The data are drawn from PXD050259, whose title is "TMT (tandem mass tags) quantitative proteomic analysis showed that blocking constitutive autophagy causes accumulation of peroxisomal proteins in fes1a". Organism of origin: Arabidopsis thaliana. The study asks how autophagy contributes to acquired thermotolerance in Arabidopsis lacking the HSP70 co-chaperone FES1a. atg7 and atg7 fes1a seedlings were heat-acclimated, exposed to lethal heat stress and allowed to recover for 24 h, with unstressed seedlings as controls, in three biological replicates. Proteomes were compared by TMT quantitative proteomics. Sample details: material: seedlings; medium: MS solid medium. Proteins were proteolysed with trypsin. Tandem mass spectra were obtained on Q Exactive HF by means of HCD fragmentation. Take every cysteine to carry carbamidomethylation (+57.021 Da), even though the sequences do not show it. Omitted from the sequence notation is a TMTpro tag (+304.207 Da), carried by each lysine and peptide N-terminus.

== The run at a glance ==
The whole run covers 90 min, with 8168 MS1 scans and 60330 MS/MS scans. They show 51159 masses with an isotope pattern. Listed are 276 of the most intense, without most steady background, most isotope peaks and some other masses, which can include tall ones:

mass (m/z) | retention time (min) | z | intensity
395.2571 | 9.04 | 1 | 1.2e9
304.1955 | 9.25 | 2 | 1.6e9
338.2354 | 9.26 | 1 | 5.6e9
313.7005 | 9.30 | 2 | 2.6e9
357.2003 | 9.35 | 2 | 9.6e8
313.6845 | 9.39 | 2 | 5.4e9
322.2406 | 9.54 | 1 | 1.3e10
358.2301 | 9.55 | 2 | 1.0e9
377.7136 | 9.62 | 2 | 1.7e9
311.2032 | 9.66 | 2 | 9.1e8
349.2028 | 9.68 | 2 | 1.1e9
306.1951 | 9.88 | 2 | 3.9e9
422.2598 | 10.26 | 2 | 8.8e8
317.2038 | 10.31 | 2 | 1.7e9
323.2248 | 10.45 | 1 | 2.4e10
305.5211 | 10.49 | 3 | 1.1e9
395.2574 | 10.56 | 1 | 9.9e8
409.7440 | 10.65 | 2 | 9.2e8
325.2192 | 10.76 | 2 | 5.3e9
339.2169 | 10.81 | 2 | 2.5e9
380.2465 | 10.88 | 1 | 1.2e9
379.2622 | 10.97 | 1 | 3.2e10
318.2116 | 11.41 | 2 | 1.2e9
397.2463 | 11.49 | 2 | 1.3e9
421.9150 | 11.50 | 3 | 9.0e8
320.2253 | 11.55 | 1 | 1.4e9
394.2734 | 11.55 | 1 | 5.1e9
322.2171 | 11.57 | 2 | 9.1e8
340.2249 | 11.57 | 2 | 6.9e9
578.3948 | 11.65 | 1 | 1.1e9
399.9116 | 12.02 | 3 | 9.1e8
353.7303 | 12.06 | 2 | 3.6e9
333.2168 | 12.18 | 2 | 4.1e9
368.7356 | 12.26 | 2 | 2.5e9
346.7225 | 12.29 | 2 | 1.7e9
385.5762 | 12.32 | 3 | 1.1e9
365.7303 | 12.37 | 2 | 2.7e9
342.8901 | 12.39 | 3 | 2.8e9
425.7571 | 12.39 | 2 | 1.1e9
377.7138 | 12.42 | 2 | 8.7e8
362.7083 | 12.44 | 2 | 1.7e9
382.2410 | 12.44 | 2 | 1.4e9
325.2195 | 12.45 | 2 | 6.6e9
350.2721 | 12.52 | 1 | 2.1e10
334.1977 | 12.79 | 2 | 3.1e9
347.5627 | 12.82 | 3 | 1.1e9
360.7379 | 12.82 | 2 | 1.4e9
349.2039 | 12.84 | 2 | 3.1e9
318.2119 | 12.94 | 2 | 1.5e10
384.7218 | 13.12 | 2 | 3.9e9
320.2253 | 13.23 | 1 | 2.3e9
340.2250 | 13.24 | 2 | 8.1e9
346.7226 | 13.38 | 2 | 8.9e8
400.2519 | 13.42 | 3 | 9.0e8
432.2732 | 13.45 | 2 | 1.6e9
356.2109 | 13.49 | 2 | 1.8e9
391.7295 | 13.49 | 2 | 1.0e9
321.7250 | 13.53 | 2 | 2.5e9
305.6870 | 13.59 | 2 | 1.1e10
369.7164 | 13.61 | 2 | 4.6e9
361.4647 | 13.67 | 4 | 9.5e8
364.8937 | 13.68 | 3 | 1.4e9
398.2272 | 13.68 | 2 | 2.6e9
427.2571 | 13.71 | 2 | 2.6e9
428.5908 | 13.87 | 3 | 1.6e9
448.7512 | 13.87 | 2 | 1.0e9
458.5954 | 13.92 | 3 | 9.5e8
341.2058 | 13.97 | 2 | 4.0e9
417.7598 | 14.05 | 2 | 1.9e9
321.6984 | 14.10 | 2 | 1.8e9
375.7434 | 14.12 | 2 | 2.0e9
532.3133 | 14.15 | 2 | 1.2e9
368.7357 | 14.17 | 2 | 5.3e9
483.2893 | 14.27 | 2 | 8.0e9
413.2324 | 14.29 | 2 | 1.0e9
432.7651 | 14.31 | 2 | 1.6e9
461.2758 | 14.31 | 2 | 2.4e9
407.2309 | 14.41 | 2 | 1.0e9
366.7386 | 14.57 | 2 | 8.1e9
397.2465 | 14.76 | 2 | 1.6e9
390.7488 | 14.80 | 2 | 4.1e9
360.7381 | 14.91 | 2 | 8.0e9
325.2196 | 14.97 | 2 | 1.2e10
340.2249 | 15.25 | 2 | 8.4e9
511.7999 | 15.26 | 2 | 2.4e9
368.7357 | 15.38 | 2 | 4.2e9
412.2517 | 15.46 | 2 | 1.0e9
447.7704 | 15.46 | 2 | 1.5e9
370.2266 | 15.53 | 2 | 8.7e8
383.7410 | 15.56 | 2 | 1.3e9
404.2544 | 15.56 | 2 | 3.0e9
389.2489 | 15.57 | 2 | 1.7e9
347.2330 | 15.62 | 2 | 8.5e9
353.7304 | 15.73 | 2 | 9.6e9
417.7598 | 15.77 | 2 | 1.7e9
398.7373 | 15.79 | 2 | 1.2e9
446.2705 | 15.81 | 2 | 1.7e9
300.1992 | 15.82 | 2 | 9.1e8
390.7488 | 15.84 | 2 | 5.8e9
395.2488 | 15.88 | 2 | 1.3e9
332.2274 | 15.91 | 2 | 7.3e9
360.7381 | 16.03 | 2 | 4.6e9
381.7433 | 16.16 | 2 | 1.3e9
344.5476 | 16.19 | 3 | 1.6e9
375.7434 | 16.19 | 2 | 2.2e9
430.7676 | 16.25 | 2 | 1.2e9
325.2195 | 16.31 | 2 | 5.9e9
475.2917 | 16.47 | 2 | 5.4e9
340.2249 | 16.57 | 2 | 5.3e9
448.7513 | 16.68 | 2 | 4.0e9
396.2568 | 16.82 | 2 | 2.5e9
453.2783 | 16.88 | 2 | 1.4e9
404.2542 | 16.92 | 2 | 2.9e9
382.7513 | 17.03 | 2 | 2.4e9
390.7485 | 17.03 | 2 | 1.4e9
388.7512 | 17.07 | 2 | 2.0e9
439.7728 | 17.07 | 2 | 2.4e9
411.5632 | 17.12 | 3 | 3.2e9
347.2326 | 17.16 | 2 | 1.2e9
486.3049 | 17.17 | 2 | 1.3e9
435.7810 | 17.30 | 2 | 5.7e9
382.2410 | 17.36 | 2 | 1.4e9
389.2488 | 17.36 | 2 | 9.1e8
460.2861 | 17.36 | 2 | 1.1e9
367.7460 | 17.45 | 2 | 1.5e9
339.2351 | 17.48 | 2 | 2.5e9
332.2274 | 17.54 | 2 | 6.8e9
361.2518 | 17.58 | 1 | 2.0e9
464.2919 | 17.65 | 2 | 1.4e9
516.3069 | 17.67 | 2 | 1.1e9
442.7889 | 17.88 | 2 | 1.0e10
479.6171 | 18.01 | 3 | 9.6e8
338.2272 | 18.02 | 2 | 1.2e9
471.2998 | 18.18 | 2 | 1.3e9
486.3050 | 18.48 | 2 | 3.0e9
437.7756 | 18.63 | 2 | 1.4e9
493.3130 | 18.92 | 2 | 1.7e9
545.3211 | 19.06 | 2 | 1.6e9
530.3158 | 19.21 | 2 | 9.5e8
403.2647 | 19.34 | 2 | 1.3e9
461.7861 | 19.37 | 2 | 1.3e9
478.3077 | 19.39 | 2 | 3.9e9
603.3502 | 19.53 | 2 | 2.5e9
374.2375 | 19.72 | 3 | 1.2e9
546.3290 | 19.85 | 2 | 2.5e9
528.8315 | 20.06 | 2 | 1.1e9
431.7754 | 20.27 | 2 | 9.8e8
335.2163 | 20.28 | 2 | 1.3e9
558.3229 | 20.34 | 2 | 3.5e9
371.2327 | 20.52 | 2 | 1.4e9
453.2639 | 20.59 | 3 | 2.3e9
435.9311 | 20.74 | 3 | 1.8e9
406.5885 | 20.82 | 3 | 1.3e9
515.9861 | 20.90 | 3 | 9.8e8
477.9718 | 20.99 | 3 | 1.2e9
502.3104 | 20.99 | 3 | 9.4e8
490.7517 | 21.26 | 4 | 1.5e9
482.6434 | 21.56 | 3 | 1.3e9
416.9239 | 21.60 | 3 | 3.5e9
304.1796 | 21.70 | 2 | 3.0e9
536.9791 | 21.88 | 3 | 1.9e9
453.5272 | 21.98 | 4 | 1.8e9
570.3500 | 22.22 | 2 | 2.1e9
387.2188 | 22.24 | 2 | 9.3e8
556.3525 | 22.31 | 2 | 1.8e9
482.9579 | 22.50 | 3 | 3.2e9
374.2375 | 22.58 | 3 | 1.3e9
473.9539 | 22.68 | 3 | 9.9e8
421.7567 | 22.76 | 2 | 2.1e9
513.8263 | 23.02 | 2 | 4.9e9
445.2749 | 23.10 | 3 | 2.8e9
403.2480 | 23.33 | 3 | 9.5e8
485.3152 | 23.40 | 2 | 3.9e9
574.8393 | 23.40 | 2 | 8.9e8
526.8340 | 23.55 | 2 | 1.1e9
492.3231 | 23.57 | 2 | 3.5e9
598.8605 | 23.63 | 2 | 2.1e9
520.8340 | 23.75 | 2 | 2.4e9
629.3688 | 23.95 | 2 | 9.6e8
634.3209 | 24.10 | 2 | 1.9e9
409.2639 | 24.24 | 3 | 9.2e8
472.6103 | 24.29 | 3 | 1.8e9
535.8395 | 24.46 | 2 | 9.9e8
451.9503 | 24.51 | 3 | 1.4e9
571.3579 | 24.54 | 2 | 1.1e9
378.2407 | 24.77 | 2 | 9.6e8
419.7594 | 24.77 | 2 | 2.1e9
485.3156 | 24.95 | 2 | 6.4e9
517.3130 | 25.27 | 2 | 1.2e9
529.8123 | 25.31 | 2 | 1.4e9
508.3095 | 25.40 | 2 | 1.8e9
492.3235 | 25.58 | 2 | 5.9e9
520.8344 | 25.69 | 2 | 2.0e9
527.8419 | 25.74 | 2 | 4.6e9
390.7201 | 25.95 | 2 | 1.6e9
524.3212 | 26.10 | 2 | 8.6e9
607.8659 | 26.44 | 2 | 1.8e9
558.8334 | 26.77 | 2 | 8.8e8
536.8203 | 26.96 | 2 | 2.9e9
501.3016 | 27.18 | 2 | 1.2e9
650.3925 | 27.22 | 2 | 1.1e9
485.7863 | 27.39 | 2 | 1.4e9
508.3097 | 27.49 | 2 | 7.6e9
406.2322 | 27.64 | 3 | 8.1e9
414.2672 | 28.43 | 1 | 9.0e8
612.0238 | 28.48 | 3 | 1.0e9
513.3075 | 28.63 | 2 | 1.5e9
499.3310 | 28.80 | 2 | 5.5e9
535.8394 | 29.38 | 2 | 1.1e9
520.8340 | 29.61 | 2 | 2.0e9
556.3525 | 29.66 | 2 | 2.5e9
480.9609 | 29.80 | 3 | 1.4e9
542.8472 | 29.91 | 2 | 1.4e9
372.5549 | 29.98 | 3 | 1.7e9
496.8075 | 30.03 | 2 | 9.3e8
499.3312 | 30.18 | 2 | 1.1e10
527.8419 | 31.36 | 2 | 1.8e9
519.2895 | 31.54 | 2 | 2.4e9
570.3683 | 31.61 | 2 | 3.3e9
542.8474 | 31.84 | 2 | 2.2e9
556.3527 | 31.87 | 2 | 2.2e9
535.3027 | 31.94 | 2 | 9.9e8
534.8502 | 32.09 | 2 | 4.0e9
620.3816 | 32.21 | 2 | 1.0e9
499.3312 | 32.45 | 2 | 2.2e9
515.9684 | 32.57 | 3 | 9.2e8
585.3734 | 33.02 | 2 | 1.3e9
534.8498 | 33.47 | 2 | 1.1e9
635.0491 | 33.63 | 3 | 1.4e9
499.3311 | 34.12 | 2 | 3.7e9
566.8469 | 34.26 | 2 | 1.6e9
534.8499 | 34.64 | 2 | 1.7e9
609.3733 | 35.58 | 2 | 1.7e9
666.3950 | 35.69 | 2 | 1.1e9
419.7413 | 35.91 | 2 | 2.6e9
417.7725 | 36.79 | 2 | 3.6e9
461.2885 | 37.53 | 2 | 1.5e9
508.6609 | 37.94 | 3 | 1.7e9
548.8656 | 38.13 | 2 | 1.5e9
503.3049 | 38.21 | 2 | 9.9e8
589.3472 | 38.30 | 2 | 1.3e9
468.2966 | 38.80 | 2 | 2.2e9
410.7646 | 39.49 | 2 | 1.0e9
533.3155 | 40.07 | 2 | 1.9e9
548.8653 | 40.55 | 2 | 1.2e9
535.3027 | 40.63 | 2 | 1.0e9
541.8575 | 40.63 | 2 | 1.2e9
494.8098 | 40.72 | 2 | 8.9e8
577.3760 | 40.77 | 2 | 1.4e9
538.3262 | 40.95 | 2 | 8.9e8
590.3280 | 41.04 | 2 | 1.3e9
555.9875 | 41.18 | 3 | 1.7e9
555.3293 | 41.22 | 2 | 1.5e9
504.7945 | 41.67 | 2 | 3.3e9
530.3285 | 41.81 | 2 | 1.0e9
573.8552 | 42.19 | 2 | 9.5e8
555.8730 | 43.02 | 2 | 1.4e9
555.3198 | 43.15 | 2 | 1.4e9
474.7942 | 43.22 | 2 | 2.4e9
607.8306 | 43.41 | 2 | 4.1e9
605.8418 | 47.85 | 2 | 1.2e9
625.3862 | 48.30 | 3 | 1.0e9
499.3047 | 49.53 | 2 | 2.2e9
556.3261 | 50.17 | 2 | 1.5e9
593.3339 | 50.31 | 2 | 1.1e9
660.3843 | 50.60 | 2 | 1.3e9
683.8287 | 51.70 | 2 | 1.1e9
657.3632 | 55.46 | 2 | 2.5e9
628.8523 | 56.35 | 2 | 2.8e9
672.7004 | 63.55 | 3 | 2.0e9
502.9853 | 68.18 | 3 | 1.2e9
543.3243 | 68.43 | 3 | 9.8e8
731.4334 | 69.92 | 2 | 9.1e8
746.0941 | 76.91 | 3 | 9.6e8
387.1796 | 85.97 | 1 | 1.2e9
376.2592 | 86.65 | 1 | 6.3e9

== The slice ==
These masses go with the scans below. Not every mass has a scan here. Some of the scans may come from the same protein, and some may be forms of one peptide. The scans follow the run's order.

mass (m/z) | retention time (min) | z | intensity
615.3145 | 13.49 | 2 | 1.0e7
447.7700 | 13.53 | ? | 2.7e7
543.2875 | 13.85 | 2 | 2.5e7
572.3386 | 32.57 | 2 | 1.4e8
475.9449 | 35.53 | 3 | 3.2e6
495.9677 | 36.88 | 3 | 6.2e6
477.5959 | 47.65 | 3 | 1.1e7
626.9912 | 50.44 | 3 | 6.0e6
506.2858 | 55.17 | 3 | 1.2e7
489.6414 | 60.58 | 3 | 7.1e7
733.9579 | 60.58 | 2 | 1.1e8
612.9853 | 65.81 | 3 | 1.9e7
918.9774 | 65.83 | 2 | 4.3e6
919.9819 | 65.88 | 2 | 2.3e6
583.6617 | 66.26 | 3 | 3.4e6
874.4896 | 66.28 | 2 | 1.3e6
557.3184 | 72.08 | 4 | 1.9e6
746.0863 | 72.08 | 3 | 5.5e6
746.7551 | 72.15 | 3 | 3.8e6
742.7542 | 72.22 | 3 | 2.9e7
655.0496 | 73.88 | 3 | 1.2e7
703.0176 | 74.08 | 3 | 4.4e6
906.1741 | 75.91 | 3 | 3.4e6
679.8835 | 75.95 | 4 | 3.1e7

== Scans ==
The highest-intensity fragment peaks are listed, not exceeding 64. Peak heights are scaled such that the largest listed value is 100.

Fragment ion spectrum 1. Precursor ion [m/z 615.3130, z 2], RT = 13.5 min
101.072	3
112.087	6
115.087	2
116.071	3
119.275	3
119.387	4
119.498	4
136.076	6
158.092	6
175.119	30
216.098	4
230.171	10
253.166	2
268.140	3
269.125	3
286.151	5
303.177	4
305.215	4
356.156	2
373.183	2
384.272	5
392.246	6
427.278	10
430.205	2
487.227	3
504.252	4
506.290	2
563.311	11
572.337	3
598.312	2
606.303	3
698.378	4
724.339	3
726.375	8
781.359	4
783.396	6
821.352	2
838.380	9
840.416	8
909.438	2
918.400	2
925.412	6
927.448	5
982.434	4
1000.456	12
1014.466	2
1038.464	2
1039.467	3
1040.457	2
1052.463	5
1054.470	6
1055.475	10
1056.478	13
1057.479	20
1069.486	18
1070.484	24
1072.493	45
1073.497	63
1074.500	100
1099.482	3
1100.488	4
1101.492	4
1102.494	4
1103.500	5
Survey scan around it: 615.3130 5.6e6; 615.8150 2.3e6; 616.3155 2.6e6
Suggested sequence: SGGGYGGSQR [99%]
Peak assignments: 101.07 (imm Q), 112.09 (imm R-NH3), 136.08 (imm Y), 158.09 (y1-NH3), 175.12 (y1), 286.15 (y2-NH3), 303.18 (y2), 305.22 (tag ion), 373.18 (y3-NH3), 392.25 (b1), 430.21 (y4-NH3), 487.23 (y5-NH3), 504.25 (y5), 506.29 (b3), 563.31 (b4), 606.30 (p-H2O^2+), 698.38 (a5), 724.34 (y7), 726.38 (b5), 781.36 (y8), 783.40 (b6), 821.35 (y9-NH3), 838.38 (y9), 840.42 (b7), 909.44 (b8-H2O), 927.45 (b8)

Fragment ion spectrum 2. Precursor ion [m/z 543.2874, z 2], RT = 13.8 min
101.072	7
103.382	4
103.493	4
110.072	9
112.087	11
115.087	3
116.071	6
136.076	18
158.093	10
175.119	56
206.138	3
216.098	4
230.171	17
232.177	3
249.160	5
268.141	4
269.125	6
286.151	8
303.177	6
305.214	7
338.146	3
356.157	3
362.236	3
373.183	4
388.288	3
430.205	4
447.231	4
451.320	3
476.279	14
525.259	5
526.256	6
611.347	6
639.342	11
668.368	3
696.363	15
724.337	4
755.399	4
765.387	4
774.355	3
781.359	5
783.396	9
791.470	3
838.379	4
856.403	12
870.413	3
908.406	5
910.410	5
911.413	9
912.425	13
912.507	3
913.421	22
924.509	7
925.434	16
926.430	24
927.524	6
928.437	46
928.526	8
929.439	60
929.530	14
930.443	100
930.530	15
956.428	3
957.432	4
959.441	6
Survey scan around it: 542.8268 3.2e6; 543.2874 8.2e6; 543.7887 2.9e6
Suggested sequence: GGGYGSQR [99%]
Peak assignments: 101.07 (imm Q), 112.09 (imm R-NH3), 136.08 (imm Y), 158.09 (y1-NH3), 175.12 (y1), 286.15 (y2-NH3), 303.18 (y2), 305.21 (tag ion), 362.24 (b1), 373.18 (y3-NH3), 430.21 (y4-NH3), 447.23 (y4), 476.28 (b3), 611.35 (a4), 639.34 (b4), 668.37 (a5), 696.36 (b5), 724.34 (y7), 755.40 (a6), 765.39 (b6-H2O), 783.40 (b6)

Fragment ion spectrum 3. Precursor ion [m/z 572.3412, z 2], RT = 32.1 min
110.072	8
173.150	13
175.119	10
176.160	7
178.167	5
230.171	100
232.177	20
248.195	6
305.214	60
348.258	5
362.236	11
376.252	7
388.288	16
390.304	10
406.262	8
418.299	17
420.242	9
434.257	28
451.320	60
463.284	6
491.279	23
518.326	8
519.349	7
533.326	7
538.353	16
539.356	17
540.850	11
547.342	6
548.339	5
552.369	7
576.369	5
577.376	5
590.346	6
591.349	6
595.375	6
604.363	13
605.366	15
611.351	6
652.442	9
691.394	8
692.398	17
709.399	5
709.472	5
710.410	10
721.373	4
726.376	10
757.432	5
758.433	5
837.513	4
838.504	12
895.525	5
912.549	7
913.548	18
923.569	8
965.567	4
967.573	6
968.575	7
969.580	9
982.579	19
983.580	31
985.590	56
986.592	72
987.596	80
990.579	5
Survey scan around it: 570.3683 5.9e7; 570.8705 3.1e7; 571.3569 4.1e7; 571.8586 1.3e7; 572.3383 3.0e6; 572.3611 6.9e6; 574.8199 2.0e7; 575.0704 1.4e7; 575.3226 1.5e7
Suggested sequence: no confident match

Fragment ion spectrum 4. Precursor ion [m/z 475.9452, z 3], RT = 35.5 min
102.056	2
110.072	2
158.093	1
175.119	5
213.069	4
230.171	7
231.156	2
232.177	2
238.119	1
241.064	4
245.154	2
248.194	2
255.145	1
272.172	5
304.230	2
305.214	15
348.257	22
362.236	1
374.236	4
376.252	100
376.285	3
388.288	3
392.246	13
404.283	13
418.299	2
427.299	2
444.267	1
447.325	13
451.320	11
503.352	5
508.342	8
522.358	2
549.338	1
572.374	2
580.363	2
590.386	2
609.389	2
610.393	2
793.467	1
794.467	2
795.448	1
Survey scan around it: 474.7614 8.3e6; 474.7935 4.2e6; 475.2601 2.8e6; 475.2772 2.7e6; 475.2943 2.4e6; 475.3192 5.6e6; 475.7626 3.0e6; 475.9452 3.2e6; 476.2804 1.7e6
Suggested sequence: SPPPYEK [90%]
Peak assignments: 102.06 (imm E), 305.21 (tag ion), 392.25 (b1), 451.32 (y1), 580.36 (y2)

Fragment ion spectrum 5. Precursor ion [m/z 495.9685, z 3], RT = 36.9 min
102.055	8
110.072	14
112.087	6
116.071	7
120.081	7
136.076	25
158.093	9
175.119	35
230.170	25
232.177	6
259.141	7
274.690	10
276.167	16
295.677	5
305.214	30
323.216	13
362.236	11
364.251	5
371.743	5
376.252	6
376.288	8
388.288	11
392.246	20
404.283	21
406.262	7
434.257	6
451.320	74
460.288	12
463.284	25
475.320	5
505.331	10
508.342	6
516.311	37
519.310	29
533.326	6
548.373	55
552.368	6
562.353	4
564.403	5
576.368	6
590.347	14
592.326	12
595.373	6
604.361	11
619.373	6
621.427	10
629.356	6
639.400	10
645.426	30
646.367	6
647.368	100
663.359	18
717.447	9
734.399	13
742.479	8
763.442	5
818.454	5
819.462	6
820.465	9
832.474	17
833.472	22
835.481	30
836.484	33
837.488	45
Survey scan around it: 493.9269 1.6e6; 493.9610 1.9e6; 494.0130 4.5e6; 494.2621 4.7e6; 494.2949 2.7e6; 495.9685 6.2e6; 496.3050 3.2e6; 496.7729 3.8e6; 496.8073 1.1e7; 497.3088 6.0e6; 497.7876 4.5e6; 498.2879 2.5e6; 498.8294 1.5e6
Suggested sequence: VN(deam)AGPPPPK [99%]
Peak assignments: 274.69 (y2^2+), 305.21 (tag ion), 323.22 (y3^2+), 371.74 (y4^2+), 376.29 (a1), 404.28 (b1), 451.32 (y1), 519.31 (b2), 548.37 (y2), 562.35 (a3), 590.35 (b3), 619.37 (a4), 629.36 (b4-H2O), 645.43 (y3), 647.37 (b4), 742.48 (y4)

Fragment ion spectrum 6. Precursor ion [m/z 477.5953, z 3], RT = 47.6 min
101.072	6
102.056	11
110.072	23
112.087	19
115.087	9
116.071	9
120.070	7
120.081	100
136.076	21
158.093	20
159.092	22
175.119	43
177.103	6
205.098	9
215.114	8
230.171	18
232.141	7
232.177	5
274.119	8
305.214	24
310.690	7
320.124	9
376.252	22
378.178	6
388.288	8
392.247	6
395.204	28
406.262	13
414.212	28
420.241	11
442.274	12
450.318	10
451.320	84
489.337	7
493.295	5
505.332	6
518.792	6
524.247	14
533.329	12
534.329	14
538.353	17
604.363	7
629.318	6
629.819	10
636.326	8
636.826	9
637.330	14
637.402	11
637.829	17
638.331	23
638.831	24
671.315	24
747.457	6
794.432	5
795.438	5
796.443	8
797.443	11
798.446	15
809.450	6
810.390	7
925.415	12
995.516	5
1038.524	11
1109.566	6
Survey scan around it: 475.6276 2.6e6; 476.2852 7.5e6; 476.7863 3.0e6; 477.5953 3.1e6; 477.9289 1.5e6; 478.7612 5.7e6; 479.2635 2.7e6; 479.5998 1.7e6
Suggested sequence: ALDRFEYGR [99%]
Peak assignments: 102.06 (imm E), 112.09 (imm R-NH3), 120.08 (imm F), 136.08 (imm Y), 158.09 (y1-NH3), 175.12 (y1), 215.11 (y2-NH3), 232.14 (y2), 305.21 (tag ion), 376.25 (b1), 378.18 (y3-NH3), 395.20 (y3), 414.21 (y6^2+), 489.34 (b2), 518.79 (b6^2+), 524.25 (y4), 604.36 (b3), 671.32 (y5), 810.39 (y6-NH3), 925.42 (y7-NH3)

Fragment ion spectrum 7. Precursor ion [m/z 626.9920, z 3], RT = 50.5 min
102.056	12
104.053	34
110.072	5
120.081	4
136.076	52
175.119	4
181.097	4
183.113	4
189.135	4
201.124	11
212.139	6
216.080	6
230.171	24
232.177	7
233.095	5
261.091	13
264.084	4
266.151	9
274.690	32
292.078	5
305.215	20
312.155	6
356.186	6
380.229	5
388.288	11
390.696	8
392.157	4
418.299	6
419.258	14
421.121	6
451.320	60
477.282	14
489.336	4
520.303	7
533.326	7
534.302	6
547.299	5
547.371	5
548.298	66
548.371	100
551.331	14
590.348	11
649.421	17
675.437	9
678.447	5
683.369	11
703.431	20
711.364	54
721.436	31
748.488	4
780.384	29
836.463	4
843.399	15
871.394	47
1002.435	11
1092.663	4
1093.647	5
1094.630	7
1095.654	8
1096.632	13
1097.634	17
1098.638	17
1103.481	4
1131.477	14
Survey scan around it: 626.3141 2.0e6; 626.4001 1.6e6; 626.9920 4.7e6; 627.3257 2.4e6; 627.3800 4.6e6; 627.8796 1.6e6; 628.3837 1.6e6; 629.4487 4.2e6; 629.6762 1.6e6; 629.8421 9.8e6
Suggested sequence: NEYCMEVTPK [99%]
Peak assignments: 102.06 (imm E), 104.05 (imm M), 136.08 (imm Y), 183.11 (VT-H2O internal), 201.12 (VT internal), 233.10 (ME-CO internal), 261.09 (ME internal), 264.08 (CM-CO internal), 274.69 (y2^2+), 292.08 (CM internal), 305.22 (tag ion), 419.26 (b1), 421.12 (CME internal), 451.32 (y1), 520.30 (a2), 548.30 (b2), 548.37 (y2), 649.42 (y3), 683.37 (a3), 711.36 (b3), 748.49 (y4), 843.40 (a4), 871.39 (b4), 1002.44 (b5), 1103.48 (a6), 1131.48 (b6)

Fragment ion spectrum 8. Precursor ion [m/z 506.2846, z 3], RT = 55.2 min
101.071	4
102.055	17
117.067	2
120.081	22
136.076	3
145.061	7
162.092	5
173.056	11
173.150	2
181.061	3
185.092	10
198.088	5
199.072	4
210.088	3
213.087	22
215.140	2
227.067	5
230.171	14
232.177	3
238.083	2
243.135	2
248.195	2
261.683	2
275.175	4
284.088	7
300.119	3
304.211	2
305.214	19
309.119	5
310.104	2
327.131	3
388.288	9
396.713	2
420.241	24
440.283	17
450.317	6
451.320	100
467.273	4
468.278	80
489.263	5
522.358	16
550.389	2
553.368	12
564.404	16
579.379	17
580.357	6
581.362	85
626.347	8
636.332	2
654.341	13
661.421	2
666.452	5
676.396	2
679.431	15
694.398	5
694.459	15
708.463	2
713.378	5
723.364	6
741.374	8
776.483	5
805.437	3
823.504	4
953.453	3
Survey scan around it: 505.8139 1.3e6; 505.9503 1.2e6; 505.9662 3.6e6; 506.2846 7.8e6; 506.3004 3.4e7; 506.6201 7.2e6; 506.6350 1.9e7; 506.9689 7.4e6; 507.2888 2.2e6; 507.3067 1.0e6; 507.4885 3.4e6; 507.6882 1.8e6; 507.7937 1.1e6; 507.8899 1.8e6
Suggested sequence: N(deam)SFSPDLK [90%]
Peak assignments: 120.08 (imm F), 300.12 (SPD internal), 305.21 (tag ion), 420.24 (b1), 451.32 (y1), 489.26 (b2-H2O), 564.40 (y2), 626.35 (a3), 636.33 (b3-H2O), 654.34 (b3), 661.42 (y3-H2O), 679.43 (y3), 713.38 (a4), 723.36 (b4-H2O), 741.37 (b4), 776.48 (y4), 953.45 (b6)

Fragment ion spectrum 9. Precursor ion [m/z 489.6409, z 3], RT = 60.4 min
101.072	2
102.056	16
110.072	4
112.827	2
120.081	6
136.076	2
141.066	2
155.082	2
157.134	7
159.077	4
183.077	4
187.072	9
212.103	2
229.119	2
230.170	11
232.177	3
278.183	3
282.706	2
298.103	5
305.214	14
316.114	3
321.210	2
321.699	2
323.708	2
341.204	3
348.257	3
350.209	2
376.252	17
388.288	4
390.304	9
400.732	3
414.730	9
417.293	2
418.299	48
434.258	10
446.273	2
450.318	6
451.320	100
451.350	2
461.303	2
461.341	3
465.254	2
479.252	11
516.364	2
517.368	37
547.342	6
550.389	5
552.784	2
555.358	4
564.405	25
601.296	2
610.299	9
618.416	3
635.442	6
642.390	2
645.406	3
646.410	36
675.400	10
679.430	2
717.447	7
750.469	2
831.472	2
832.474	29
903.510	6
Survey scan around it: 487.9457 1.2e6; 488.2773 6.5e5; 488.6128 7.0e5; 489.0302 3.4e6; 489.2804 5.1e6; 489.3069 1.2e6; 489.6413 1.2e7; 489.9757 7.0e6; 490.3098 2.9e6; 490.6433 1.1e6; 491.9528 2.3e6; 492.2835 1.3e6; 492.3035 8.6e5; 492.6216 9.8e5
Suggested sequence: LVEADALK [99%]
Peak assignments: 102.06 (imm E), 159.08 (AD-CO internal), 187.07 (AD internal), 229.12 (VE internal), 282.71 (y2^2+), 298.10 (EAD-H2O internal), 305.21 (tag ion), 316.11 (EAD internal), 390.30 (a1), 418.30 (b1), 451.32 (y1), 517.37 (b2), 564.41 (y2), 618.42 (a3), 635.44 (y3), 646.41 (b3), 717.45 (b4), 750.47 (y4), 832.47 (b5), 903.51 (b6)

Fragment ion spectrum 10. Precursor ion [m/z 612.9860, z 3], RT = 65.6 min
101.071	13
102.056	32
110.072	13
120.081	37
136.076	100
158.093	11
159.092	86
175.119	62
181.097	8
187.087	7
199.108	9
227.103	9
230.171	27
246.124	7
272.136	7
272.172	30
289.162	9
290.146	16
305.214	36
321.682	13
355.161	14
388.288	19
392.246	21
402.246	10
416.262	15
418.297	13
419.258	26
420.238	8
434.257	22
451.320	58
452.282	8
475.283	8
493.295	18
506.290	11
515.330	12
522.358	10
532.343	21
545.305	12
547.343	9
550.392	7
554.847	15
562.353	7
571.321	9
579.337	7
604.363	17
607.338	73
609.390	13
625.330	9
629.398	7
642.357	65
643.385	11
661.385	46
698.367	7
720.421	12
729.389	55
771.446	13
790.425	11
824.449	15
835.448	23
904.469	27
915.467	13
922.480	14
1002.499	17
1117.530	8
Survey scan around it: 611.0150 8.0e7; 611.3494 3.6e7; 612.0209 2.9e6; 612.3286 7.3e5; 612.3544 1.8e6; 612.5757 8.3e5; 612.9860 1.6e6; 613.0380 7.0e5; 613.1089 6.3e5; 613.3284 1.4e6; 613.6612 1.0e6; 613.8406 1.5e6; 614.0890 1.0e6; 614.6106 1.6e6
Suggested sequence: STNLDSWSPEQLR [99%]
Peak assignments: 101.07 (imm Q), 102.06 (imm E), 158.09 (y1-NH3), 159.09 (imm W), 175.12 (y1), 199.11 (PE-CO internal), 227.10 (PE internal), 305.21 (tag ion), 321.68 (y5^2+), 355.16 (PEQ internal), 392.25 (b1), 416.26 (y3), 475.28 (b2-H2O), 493.30 (b2), 545.31 (y4), 579.34 (a3), 607.34 (b3), 625.33 (y5-NH3), 642.36 (y5), 720.42 (b4), 729.39 (y6), 835.45 (b5), 904.47 (b6-H2O), 915.47 (y7), 922.48 (b6), 1002.50 (y8), 1117.53 (y9)

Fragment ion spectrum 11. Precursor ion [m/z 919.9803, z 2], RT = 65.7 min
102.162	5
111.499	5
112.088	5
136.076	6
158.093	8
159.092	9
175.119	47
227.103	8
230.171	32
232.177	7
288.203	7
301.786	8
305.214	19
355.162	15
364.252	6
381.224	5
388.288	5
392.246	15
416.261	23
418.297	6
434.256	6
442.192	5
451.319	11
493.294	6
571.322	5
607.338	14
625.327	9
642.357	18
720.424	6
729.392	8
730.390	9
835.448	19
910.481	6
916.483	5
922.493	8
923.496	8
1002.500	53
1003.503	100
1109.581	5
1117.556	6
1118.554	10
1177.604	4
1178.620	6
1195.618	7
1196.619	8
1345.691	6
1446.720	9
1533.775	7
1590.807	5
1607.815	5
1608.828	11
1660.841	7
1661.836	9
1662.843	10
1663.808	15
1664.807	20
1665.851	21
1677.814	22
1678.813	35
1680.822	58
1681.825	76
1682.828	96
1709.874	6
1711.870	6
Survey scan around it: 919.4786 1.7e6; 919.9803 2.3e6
Suggested sequence: STNLDSWSPEQLR with an M+2 precursor [99%]
Peak assignments: 112.09 (imm R-NH3), 158.09 (y1-NH3), 159.09 (imm W), 175.12 (y1), 288.20 (y2), 305.21 (tag ion), 355.16 (PEQ internal), 364.25 (a1), 392.25 (b1), 416.26 (y3), 442.19 (SPEQ internal), 493.29 (b2), 607.34 (b3), 625.33 (y5-NH3), 642.36 (y5), 720.42 (b4), 729.39 (y6), 730.39 (y6 isotope), 835.45 (b5), 1002.50 (y8), 1003.50 (y8 isotope), 1662.84 (b12)

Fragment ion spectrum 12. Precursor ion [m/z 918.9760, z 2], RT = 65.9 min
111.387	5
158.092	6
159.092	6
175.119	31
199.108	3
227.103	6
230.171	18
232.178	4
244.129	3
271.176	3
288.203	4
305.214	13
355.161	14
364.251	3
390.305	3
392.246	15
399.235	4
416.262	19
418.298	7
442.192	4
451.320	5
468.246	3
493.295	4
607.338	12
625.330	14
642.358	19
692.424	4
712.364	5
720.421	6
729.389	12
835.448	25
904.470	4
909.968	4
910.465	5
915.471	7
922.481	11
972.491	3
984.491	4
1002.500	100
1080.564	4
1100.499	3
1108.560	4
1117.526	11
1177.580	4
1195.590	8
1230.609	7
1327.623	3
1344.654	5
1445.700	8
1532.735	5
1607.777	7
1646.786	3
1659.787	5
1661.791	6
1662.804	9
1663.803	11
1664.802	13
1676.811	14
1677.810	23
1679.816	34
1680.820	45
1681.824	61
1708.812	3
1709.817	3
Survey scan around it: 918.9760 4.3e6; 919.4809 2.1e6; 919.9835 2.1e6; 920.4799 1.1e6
The same neutral mass as scan 10, at another charge and at about the same time. The peaks in common include scan 10's b6, y1, y3, y5, y6, y7, y8 and y9.
Suggested sequence: STNLDSWSPEQLR [99%]
Peak assignments: 158.09 (y1-NH3), 159.09 (imm W), 175.12 (y1), 199.11 (PE-CO internal), 227.10 (PE internal), 271.18 (y2-NH3), 288.20 (y2), 305.21 (tag ion), 355.16 (PEQ internal), 364.25 (a1), 392.25 (b1), 399.24 (y3-NH3), 416.26 (y3), 442.19 (SPEQ internal), 468.25 (PEQL internal), 493.30 (b2), 607.34 (b3), 625.33 (y5-NH3), 642.36 (y5), 692.42 (a4), 712.36 (y6-NH3), 720.42 (b4), 729.39 (y6), 835.45 (b5), 904.47 (b6-H2O), 909.97 (p-H2O^2+), 910.47 (p-NH3^2+), 915.47 (y7), 922.48 (b6), 984.49 (y8-H2O), 1002.50 (y8), 1080.56 (a7), 1100.50 (y9-NH3), 1108.56 (b7), 1117.53 (y9), 1177.58 (b8-H2O), 1195.59 (b8), 1230.61 (y10), 1327.62 (y11-NH3), 1344.65 (y11), 1445.70 (y12)

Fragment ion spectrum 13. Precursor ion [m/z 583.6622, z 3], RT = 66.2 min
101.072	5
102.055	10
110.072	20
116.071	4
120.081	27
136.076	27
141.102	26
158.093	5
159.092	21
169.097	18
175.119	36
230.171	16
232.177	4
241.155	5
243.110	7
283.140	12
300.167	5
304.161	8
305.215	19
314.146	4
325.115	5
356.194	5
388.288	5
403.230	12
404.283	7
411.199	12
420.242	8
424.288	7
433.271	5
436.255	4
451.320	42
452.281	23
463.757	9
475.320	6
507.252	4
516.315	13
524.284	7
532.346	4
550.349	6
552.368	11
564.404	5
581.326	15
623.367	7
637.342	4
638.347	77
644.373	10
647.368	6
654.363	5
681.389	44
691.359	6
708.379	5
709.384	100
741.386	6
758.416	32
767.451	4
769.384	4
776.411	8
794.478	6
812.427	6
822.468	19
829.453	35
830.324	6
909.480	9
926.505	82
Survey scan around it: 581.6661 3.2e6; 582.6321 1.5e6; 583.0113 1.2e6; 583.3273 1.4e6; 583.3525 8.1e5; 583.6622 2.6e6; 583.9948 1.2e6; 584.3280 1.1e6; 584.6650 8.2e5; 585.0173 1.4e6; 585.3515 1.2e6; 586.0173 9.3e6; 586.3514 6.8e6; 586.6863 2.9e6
Suggested sequence: FEGALPANQLVER with an M+1 precursor [99%]
Peak assignments: 101.07 (imm Q), 102.06 (imm E), 120.08 (imm F), 141.10 (PA-CO internal), 158.09 (y1-NH3), 169.10 (PA internal), 175.12 (y1), 243.11 (NQ internal), 283.14 (PAN internal), 304.16 (y2), 305.22 (tag ion), 314.15 (ANQ internal), 356.19 (NQL internal), 403.23 (y3), 411.20 (PANQ internal), 424.29 (a1), 452.28 (b1), 463.76 (y8^2+), 516.32 (y4), 524.28 (PANQL internal), 581.33 (b2), 638.35 (b3), 644.37 (y5), 681.39 (a4), 709.38 (b4), 741.39 (y6-NH3), 758.42 (y6), 794.48 (a5), 812.43 (y7-NH3), 822.47 (b5), 829.45 (y7), 909.48 (y8-NH3), 926.51 (y8)

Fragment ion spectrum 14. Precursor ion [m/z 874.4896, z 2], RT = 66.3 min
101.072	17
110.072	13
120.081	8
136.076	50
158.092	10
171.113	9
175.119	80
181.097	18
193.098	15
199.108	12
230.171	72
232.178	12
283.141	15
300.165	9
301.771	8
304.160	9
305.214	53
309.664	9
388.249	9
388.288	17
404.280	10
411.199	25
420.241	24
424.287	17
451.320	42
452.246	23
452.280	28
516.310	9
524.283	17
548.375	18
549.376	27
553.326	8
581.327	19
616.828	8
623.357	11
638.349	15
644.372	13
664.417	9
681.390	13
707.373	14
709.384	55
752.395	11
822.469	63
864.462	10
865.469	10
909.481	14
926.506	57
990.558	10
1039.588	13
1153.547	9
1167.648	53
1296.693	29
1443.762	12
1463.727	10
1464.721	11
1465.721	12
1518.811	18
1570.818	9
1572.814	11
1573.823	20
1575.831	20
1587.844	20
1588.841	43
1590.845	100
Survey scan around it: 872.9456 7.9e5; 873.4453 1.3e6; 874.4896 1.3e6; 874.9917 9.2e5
Suggested sequence: FEGALPANQLVER [99%]
Peak assignments: 101.07 (imm Q), 120.08 (imm F), 158.09 (y1-NH3), 175.12 (y1), 283.14 (PAN internal), 304.16 (y2), 305.21 (tag ion), 411.20 (PANQ internal), 424.29 (a1), 452.28 (b1), 516.31 (y4), 524.28 (PANQL internal), 553.33 (a2), 581.33 (b2), 638.35 (b3), 644.37 (y5), 681.39 (a4), 709.38 (b4), 822.47 (b5), 909.48 (y8-NH3), 926.51 (y8), 990.56 (b7), 1039.59 (y9), 1167.65 (y11), 1296.69 (y12)

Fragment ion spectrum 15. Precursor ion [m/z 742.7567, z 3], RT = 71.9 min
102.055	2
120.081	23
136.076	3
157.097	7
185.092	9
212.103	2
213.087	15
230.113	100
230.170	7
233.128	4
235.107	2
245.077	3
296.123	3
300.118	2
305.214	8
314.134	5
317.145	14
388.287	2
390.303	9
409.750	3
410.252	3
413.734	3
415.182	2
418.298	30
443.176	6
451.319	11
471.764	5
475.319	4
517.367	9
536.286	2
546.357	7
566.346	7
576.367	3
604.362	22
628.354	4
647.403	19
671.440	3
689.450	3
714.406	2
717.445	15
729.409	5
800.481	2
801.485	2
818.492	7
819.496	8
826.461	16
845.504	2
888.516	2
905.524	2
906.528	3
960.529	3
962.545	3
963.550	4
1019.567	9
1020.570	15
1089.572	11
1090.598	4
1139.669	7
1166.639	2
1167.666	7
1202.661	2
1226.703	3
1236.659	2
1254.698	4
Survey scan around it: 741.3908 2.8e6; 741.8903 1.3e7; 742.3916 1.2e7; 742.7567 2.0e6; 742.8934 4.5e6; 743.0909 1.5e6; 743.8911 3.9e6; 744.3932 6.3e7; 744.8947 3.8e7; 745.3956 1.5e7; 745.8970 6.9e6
Suggested sequence: IQTPTDEIVVPYDK [99%]
Peak assignments: 102.06 (imm E), 136.08 (imm Y), 296.12 (PTD-H2O internal), 305.21 (tag ion), 314.13 (PTD internal), 390.30 (a1), 413.73 (y4^2+), 415.18 (TPTD internal), 418.30 (b1), 443.18 (PTDE internal), 451.32 (y1), 546.36 (b2), 566.35 (y2), 647.40 (b3), 729.41 (y3), 826.46 (y4), 845.50 (b5), 960.53 (b6), 1089.57 (b7), 1202.66 (b8)

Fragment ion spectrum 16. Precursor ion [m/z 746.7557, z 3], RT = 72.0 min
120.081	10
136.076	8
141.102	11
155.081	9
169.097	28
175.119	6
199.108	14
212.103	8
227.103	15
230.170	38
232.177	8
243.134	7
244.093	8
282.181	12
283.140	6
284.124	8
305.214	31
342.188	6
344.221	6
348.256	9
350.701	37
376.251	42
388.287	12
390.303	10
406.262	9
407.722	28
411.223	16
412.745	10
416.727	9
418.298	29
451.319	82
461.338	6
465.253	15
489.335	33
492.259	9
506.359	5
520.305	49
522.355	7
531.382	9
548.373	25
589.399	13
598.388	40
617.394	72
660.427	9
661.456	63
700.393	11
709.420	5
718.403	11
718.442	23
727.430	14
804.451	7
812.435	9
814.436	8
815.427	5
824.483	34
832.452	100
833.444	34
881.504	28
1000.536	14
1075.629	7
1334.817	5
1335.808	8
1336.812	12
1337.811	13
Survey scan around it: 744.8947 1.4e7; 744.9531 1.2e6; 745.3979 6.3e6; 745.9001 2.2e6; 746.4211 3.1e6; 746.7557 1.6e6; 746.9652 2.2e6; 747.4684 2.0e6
Suggested sequence: TNPTNPAIELGPEFK with an M+2 precursor [99%]
Peak assignments: 120.08 (imm F), 282.18 (PAI internal), 283.14 (NPA internal), 284.12 (GPE internal), 305.21 (tag ion), 406.26 (b1), 411.22 (PAIE internal), 412.75 (y4^2+), 451.32 (y1), 520.31 (b2), 598.39 (y2), 700.39 (b4-H2O), 709.42 (y3-H2O), 718.40 (b4), 727.43 (y3), 804.45 (a5), 814.44 (b5-H2O), 815.43 (b5-NH3), 824.48 (y4), 832.45 (b5), 881.50 (y5), 1000.54 (b7)

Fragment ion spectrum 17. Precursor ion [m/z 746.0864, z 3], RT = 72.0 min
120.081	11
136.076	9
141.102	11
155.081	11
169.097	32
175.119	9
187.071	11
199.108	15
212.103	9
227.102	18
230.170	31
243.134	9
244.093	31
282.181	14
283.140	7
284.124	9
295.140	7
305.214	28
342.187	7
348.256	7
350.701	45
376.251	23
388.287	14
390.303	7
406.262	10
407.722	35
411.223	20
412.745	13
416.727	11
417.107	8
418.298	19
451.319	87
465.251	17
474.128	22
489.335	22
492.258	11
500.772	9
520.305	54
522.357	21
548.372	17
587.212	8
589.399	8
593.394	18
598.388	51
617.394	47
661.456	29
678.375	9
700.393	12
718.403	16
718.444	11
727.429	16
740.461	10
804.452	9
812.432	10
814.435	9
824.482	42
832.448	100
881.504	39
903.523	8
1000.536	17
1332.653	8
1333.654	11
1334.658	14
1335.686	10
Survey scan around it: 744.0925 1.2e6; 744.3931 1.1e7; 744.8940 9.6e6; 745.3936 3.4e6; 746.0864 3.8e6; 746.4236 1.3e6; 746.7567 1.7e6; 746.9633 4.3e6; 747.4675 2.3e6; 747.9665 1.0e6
Suggested sequence: TNPTNPAIELGPEFK [99%]
Peak assignments: 120.08 (imm F), 282.18 (PAI internal), 283.14 (NPA internal), 284.12 (GPE internal), 305.21 (tag ion), 406.26 (b1), 411.22 (PAIE internal), 412.75 (y4^2+), 451.32 (y1), 520.31 (b2), 598.39 (y2), 700.39 (b4-H2O), 718.40 (b4), 727.43 (y3), 804.45 (a5), 814.44 (b5-H2O), 824.48 (y4), 832.45 (b5), 881.50 (y5), 1000.54 (b7)

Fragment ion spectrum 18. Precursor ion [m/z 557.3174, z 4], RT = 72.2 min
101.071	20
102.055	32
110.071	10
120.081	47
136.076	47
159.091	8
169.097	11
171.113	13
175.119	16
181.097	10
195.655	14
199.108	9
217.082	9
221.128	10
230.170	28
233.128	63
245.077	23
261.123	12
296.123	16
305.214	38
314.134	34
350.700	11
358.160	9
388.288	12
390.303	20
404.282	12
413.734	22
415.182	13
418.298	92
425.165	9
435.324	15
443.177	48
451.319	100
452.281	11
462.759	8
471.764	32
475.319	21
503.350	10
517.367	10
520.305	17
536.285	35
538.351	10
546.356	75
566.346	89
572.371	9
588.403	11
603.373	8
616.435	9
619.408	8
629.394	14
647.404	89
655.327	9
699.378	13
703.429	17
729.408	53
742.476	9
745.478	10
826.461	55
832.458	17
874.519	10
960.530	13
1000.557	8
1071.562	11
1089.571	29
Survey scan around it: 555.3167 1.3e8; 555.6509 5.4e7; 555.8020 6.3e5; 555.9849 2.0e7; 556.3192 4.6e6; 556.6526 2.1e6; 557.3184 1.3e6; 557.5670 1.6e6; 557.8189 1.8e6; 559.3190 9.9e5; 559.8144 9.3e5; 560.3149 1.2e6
Same neutral mass as scan 15, in a different charge state and at about the same time. Shared peaks include scan 15's b3, b6, b7, y1, y2, y3, y4 and y4^2+.
Suggested sequence: IQTPTDEIVVPYDK [99%]
Peak assignments: 101.07 (imm Q), 102.06 (imm E), 136.08 (imm Y), 171.11 (TP-CO internal), 181.10 (TP-H2O internal), 199.11 (TP internal), 217.08 (TD internal), 233.13 (PY-CO internal), 245.08 (DE internal), 261.12 (PY internal), 296.12 (PTD-H2O internal), 305.21 (tag ion), 314.13 (PTD internal), 358.16 (DEI internal), 390.30 (a1), 413.73 (y4^2+), 415.18 (TPTD internal), 418.30 (b1), 443.18 (PTDE internal), 451.32 (y1), 546.36 (b2), 566.35 (y2), 619.41 (a3), 629.39 (b3-H2O), 647.40 (b3), 655.33 (PTDEIV internal), 729.41 (y3), 826.46 (y4), 960.53 (b6), 1071.56 (b7-H2O), 1089.57 (b7)

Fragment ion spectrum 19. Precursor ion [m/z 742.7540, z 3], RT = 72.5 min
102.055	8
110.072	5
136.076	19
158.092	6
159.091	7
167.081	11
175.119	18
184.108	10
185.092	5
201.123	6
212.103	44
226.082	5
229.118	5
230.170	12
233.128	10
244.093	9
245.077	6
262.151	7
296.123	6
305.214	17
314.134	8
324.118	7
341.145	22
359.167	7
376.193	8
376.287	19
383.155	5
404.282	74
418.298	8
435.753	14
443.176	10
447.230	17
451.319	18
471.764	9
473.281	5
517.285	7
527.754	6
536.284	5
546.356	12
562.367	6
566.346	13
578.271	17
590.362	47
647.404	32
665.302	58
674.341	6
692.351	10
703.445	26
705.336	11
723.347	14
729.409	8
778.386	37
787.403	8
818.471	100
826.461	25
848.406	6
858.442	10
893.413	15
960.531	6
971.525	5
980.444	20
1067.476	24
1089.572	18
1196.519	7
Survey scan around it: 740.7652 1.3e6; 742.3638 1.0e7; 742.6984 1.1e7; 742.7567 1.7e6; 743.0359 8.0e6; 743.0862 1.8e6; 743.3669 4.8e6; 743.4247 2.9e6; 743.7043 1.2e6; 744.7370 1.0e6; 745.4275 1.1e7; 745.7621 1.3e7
The same neutral mass as scan 18, at another charge and at about the same time. Recurring here: scan 18's b2, b3, b6, b7, y1, y2, y3 and y4.
Suggested sequence: IQTPTDEIVVPYDK [99%]
Peak assignments: 102.06 (imm E), 136.08 (imm Y), 305.21 (tag ion), 418.30 (b1), 451.32 (y1), 546.36 (b2), 566.35 (y2), 647.40 (b3), 729.41 (y3), 826.46 (y4), 960.53 (b6), 1089.57 (b7)

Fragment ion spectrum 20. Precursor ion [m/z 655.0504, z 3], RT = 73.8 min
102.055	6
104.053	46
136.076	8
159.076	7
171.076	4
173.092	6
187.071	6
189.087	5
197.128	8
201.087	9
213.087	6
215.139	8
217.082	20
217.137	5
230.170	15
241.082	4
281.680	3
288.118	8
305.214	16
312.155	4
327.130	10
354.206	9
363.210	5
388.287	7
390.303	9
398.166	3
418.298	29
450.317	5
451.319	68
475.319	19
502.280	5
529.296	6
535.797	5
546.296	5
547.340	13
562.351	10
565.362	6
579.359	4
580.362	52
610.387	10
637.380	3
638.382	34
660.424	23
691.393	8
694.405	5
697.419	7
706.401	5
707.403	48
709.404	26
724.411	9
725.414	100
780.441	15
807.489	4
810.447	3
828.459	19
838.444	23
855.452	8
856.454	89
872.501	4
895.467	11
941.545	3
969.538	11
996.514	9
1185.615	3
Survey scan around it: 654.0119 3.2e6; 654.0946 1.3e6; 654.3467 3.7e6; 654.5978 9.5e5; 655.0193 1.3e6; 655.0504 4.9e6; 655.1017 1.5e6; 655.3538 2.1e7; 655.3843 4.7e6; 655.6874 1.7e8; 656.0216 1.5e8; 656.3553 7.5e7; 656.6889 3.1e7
Suggested sequence: LEIPDNAVLENK [99%]
Peak assignments: 102.06 (imm E), 305.21 (tag ion), 390.30 (a1), 418.30 (b1), 451.32 (y1), 547.34 (b2), 565.36 (y2), 660.42 (b3), 694.41 (y3), 807.49 (y4), 872.50 (b5)
Likely also present: IGYSMITDAEEK (3+, m/z 655.69): 475.32 (b2), 580.36 (y2), 638.38 (b3), 709.40 (y3), 725.41 (b4), 780.44 (y4), 856.45 (b5), 895.47 (y5), 969.54 (b6), 996.51 (y6), 1185.62 (b8)

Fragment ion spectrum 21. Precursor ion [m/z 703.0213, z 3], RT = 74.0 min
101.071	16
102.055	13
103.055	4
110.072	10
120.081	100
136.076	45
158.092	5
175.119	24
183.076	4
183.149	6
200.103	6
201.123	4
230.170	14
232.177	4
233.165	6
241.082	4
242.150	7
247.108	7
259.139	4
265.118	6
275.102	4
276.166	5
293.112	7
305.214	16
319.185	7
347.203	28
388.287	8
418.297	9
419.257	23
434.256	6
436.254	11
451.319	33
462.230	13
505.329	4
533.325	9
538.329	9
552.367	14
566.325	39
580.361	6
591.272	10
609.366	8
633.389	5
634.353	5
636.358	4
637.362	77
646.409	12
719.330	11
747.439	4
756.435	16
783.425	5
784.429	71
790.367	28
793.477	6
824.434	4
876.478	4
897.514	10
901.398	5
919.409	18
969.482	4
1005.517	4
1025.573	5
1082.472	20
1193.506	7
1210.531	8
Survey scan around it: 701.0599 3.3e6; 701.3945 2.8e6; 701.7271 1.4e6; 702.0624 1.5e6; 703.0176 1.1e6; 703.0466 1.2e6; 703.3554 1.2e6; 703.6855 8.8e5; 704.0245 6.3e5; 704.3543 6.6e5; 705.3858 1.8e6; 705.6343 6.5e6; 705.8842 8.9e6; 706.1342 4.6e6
Suggested sequence: NFAFIQYEAQEDATR [99%]
Peak assignments: 101.07 (imm Q), 102.06 (imm E), 120.08 (imm F), 136.08 (imm Y), 158.09 (y1-NH3), 175.12 (y1), 200.10 (AQ internal), 242.15 (IQ internal), 259.14 (y2-NH3), 265.12 (YE-CO internal), 275.10 (YE-H2O internal), 276.17 (y2), 293.11 (YE internal), 305.21 (tag ion), 347.20 (y3), 419.26 (b1), 462.23 (y4), 538.33 (a2), 566.33 (b2), 591.27 (y5), 609.37 (a3), 637.36 (b3), 719.33 (y6), 756.44 (a4), 784.43 (b4), 790.37 (y7), 897.51 (b5), 901.40 (y8-H2O), 919.41 (y8), 1025.57 (b6), 1082.47 (y9), 1193.51 (y10-NH3), 1210.53 (y10)

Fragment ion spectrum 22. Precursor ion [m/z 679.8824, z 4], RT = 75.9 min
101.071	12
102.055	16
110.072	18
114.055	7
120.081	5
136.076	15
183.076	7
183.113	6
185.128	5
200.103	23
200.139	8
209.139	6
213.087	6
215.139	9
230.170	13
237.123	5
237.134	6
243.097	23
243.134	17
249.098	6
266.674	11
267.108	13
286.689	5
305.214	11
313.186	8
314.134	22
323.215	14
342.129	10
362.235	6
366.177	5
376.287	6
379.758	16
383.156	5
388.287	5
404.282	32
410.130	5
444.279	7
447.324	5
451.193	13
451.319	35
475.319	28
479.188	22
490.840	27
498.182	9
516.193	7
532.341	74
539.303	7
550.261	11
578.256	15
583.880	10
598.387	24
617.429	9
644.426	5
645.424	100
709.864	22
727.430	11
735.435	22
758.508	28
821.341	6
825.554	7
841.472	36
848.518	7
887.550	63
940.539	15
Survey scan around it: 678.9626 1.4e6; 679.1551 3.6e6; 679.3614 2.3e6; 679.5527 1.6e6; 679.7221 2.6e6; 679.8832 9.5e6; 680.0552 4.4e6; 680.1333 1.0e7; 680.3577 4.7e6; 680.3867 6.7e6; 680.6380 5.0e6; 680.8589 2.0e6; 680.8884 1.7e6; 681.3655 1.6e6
Suggested sequence: VQLLEIAQVPDEHVNEFK [99%]
Peak assignments: 101.07 (imm Q), 102.06 (imm E), 110.07 (imm H), 120.08 (imm F), 185.13 (IA internal), 200.10 (AQ internal), 209.14 (HV-CO internal), 213.09 (PD internal), 215.14 (LE-CO internal), 237.13 (HV internal), 243.13 (LE internal), 249.10 (EH-H2O internal), 267.11 (EH internal), 305.21 (tag ion), 313.19 (IAQ internal), 342.13 (PDE internal), 366.18 (EHV internal), 376.29 (a1), 404.28 (b1), 451.32 (y1), 479.19 (PDEH internal), 532.34 (b2), 539.30 (y6^2+), 578.26 (PDEHV internal), 598.39 (y2), 617.43 (a3), 645.42 (b3), 709.86 (y9^2+), 727.43 (y3), 758.51 (b4), 841.47 (y4), 887.55 (b5), 940.54 (y5)

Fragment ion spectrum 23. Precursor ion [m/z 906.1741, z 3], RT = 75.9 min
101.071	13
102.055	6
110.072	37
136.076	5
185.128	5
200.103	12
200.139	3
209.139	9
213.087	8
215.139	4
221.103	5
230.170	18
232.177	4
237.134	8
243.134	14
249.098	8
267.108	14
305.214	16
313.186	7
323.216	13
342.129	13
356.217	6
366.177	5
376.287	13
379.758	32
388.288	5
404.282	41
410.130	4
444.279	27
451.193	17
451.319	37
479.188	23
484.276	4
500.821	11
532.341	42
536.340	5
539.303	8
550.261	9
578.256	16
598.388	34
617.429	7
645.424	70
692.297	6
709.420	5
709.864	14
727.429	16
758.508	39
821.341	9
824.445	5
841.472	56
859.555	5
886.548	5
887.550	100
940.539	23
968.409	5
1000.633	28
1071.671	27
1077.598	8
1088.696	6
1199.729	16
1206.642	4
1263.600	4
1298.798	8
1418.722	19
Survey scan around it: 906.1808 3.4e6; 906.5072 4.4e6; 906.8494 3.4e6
Same neutral mass as scan 22, at another charge and at about the same time. Recurring here: scan 22's b5, y1, y2, y3, y4, y5, y6^2+ and y9^2+.
Suggested sequence: VQLLEIAQVPDEHVNEFK [99%]
Peak assignments: 101.07 (imm Q), 102.06 (imm E), 110.07 (imm H), 185.13 (IA internal), 200.10 (AQ internal), 209.14 (HV-CO internal), 213.09 (PD internal), 215.14 (LE-CO internal), 237.13 (HV internal), 243.13 (LE internal), 249.10 (EH-H2O internal), 267.11 (EH internal), 305.21 (tag ion), 313.19 (IAQ internal), 342.13 (PDE internal), 356.22 (LLE internal), 366.18 (EHV internal), 376.29 (a1), 404.28 (b1), 451.32 (y1), 479.19 (PDEH internal), 484.28 (QLLE internal), 532.34 (b2), 539.30 (y6^2+), 578.26 (PDEHV internal), 598.39 (y2), 617.43 (a3), 645.42 (b3), 692.30 (PDEHVN internal), 709.42 (y3-H2O), 709.86 (y9^2+), 727.43 (y3), 758.51 (b4), 824.45 (y4-NH3), 841.47 (y4), 859.56 (a5), 887.55 (b5), 940.54 (y5), 1000.63 (b6), 1071.67 (b7), 1077.60 (y6), 1199.73 (b8), 1206.64 (y7), 1298.80 (b9), 1418.72 (y9)

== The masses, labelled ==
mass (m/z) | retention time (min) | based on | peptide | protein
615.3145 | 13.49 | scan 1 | SGGGYGGSQR | CP29A
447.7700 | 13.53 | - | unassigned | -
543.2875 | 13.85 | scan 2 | GGGYGSQR | CP29A
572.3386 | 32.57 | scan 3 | unassigned | -
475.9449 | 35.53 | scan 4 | SPPPYEK | RS41
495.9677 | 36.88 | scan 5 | VN(deam)AGPPPPK | CP29A (or a close relative)
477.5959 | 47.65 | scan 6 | ALDRFEYGR | RS41
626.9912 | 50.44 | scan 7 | NEYCMEVTPK | UGP1 (or a close relative)
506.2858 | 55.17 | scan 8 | N(deam)SFSPDLK | CP29A
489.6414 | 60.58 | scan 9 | LVEADALK | UGP1 (or a close relative)
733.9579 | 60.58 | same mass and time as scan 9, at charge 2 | LVEADALK | UGP1 (or a close relative)
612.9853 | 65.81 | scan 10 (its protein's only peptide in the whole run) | STNLDSWSPEQLR | AGD9 (or a close relative) (rests on one peptide)
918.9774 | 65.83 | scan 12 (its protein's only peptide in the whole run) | STNLDSWSPEQLR | AGD9 (or a close relative) (rests on one peptide)
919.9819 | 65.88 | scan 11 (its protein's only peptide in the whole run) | STNLDSWSPEQLR with an M+2 precursor | AGD9 (or a close relative) (rests on one peptide)
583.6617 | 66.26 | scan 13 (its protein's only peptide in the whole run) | FEGALPANQLVER with an M+1 precursor | At1g43560 (rests on one peptide)
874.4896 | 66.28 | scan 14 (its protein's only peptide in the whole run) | FEGALPANQLVER | At1g43560 (rests on one peptide)
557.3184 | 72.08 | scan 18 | IQTPTDEIVVPYDK | UGP1
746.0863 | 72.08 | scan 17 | TNPTNPAIELGPEFK | UGP1
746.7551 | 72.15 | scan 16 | TNPTNPAIELGPEFK with an M+2 precursor | UGP1
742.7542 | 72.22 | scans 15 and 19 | IQTPTDEIVVPYDK | UGP1
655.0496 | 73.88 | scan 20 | LEIPDNAVLENK | UGP1
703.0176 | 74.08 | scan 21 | NFAFIQYEAQEDATR | RS41 (or a close relative)
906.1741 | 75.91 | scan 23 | VQLLEIAQVPDEHVNEFK | UGP1 (or a close relative)
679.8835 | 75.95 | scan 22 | VQLLEIAQVPDEHVNEFK | UGP1 (or a close relative)

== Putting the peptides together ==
- Scans 1, 2, 5 and 8: 4 peptides of 29 kDa ribonucleoprotein, chloroplastic (CP29A, Q43349). These scans cover residues 93-100, 172-180 and 223-240 of its 342 residues. 1 of the peptides could also come from a close relative.
- Scans 4, 6 and 21: 3 peptides of Serine/arginine-rich splicing factor RS41 (RS41, P92966). These scans cover residues 54-62, 131-145 and 274-280 of its 356 residues. 1 of the peptides could also come from a close relative.
- Scans 7, 9, 15, 16, 17, 18, 19, 20, 22 and 23: 6 peptides of UTP--glucose-1-phosphate uridylyltransferase 1 (UGP1, P57751). These scans cover residues 50-63, 242-251, 268-285, 308-315, 388-402 and 451-462 of its 470 residues. 3 of the peptides could also come from a close relative.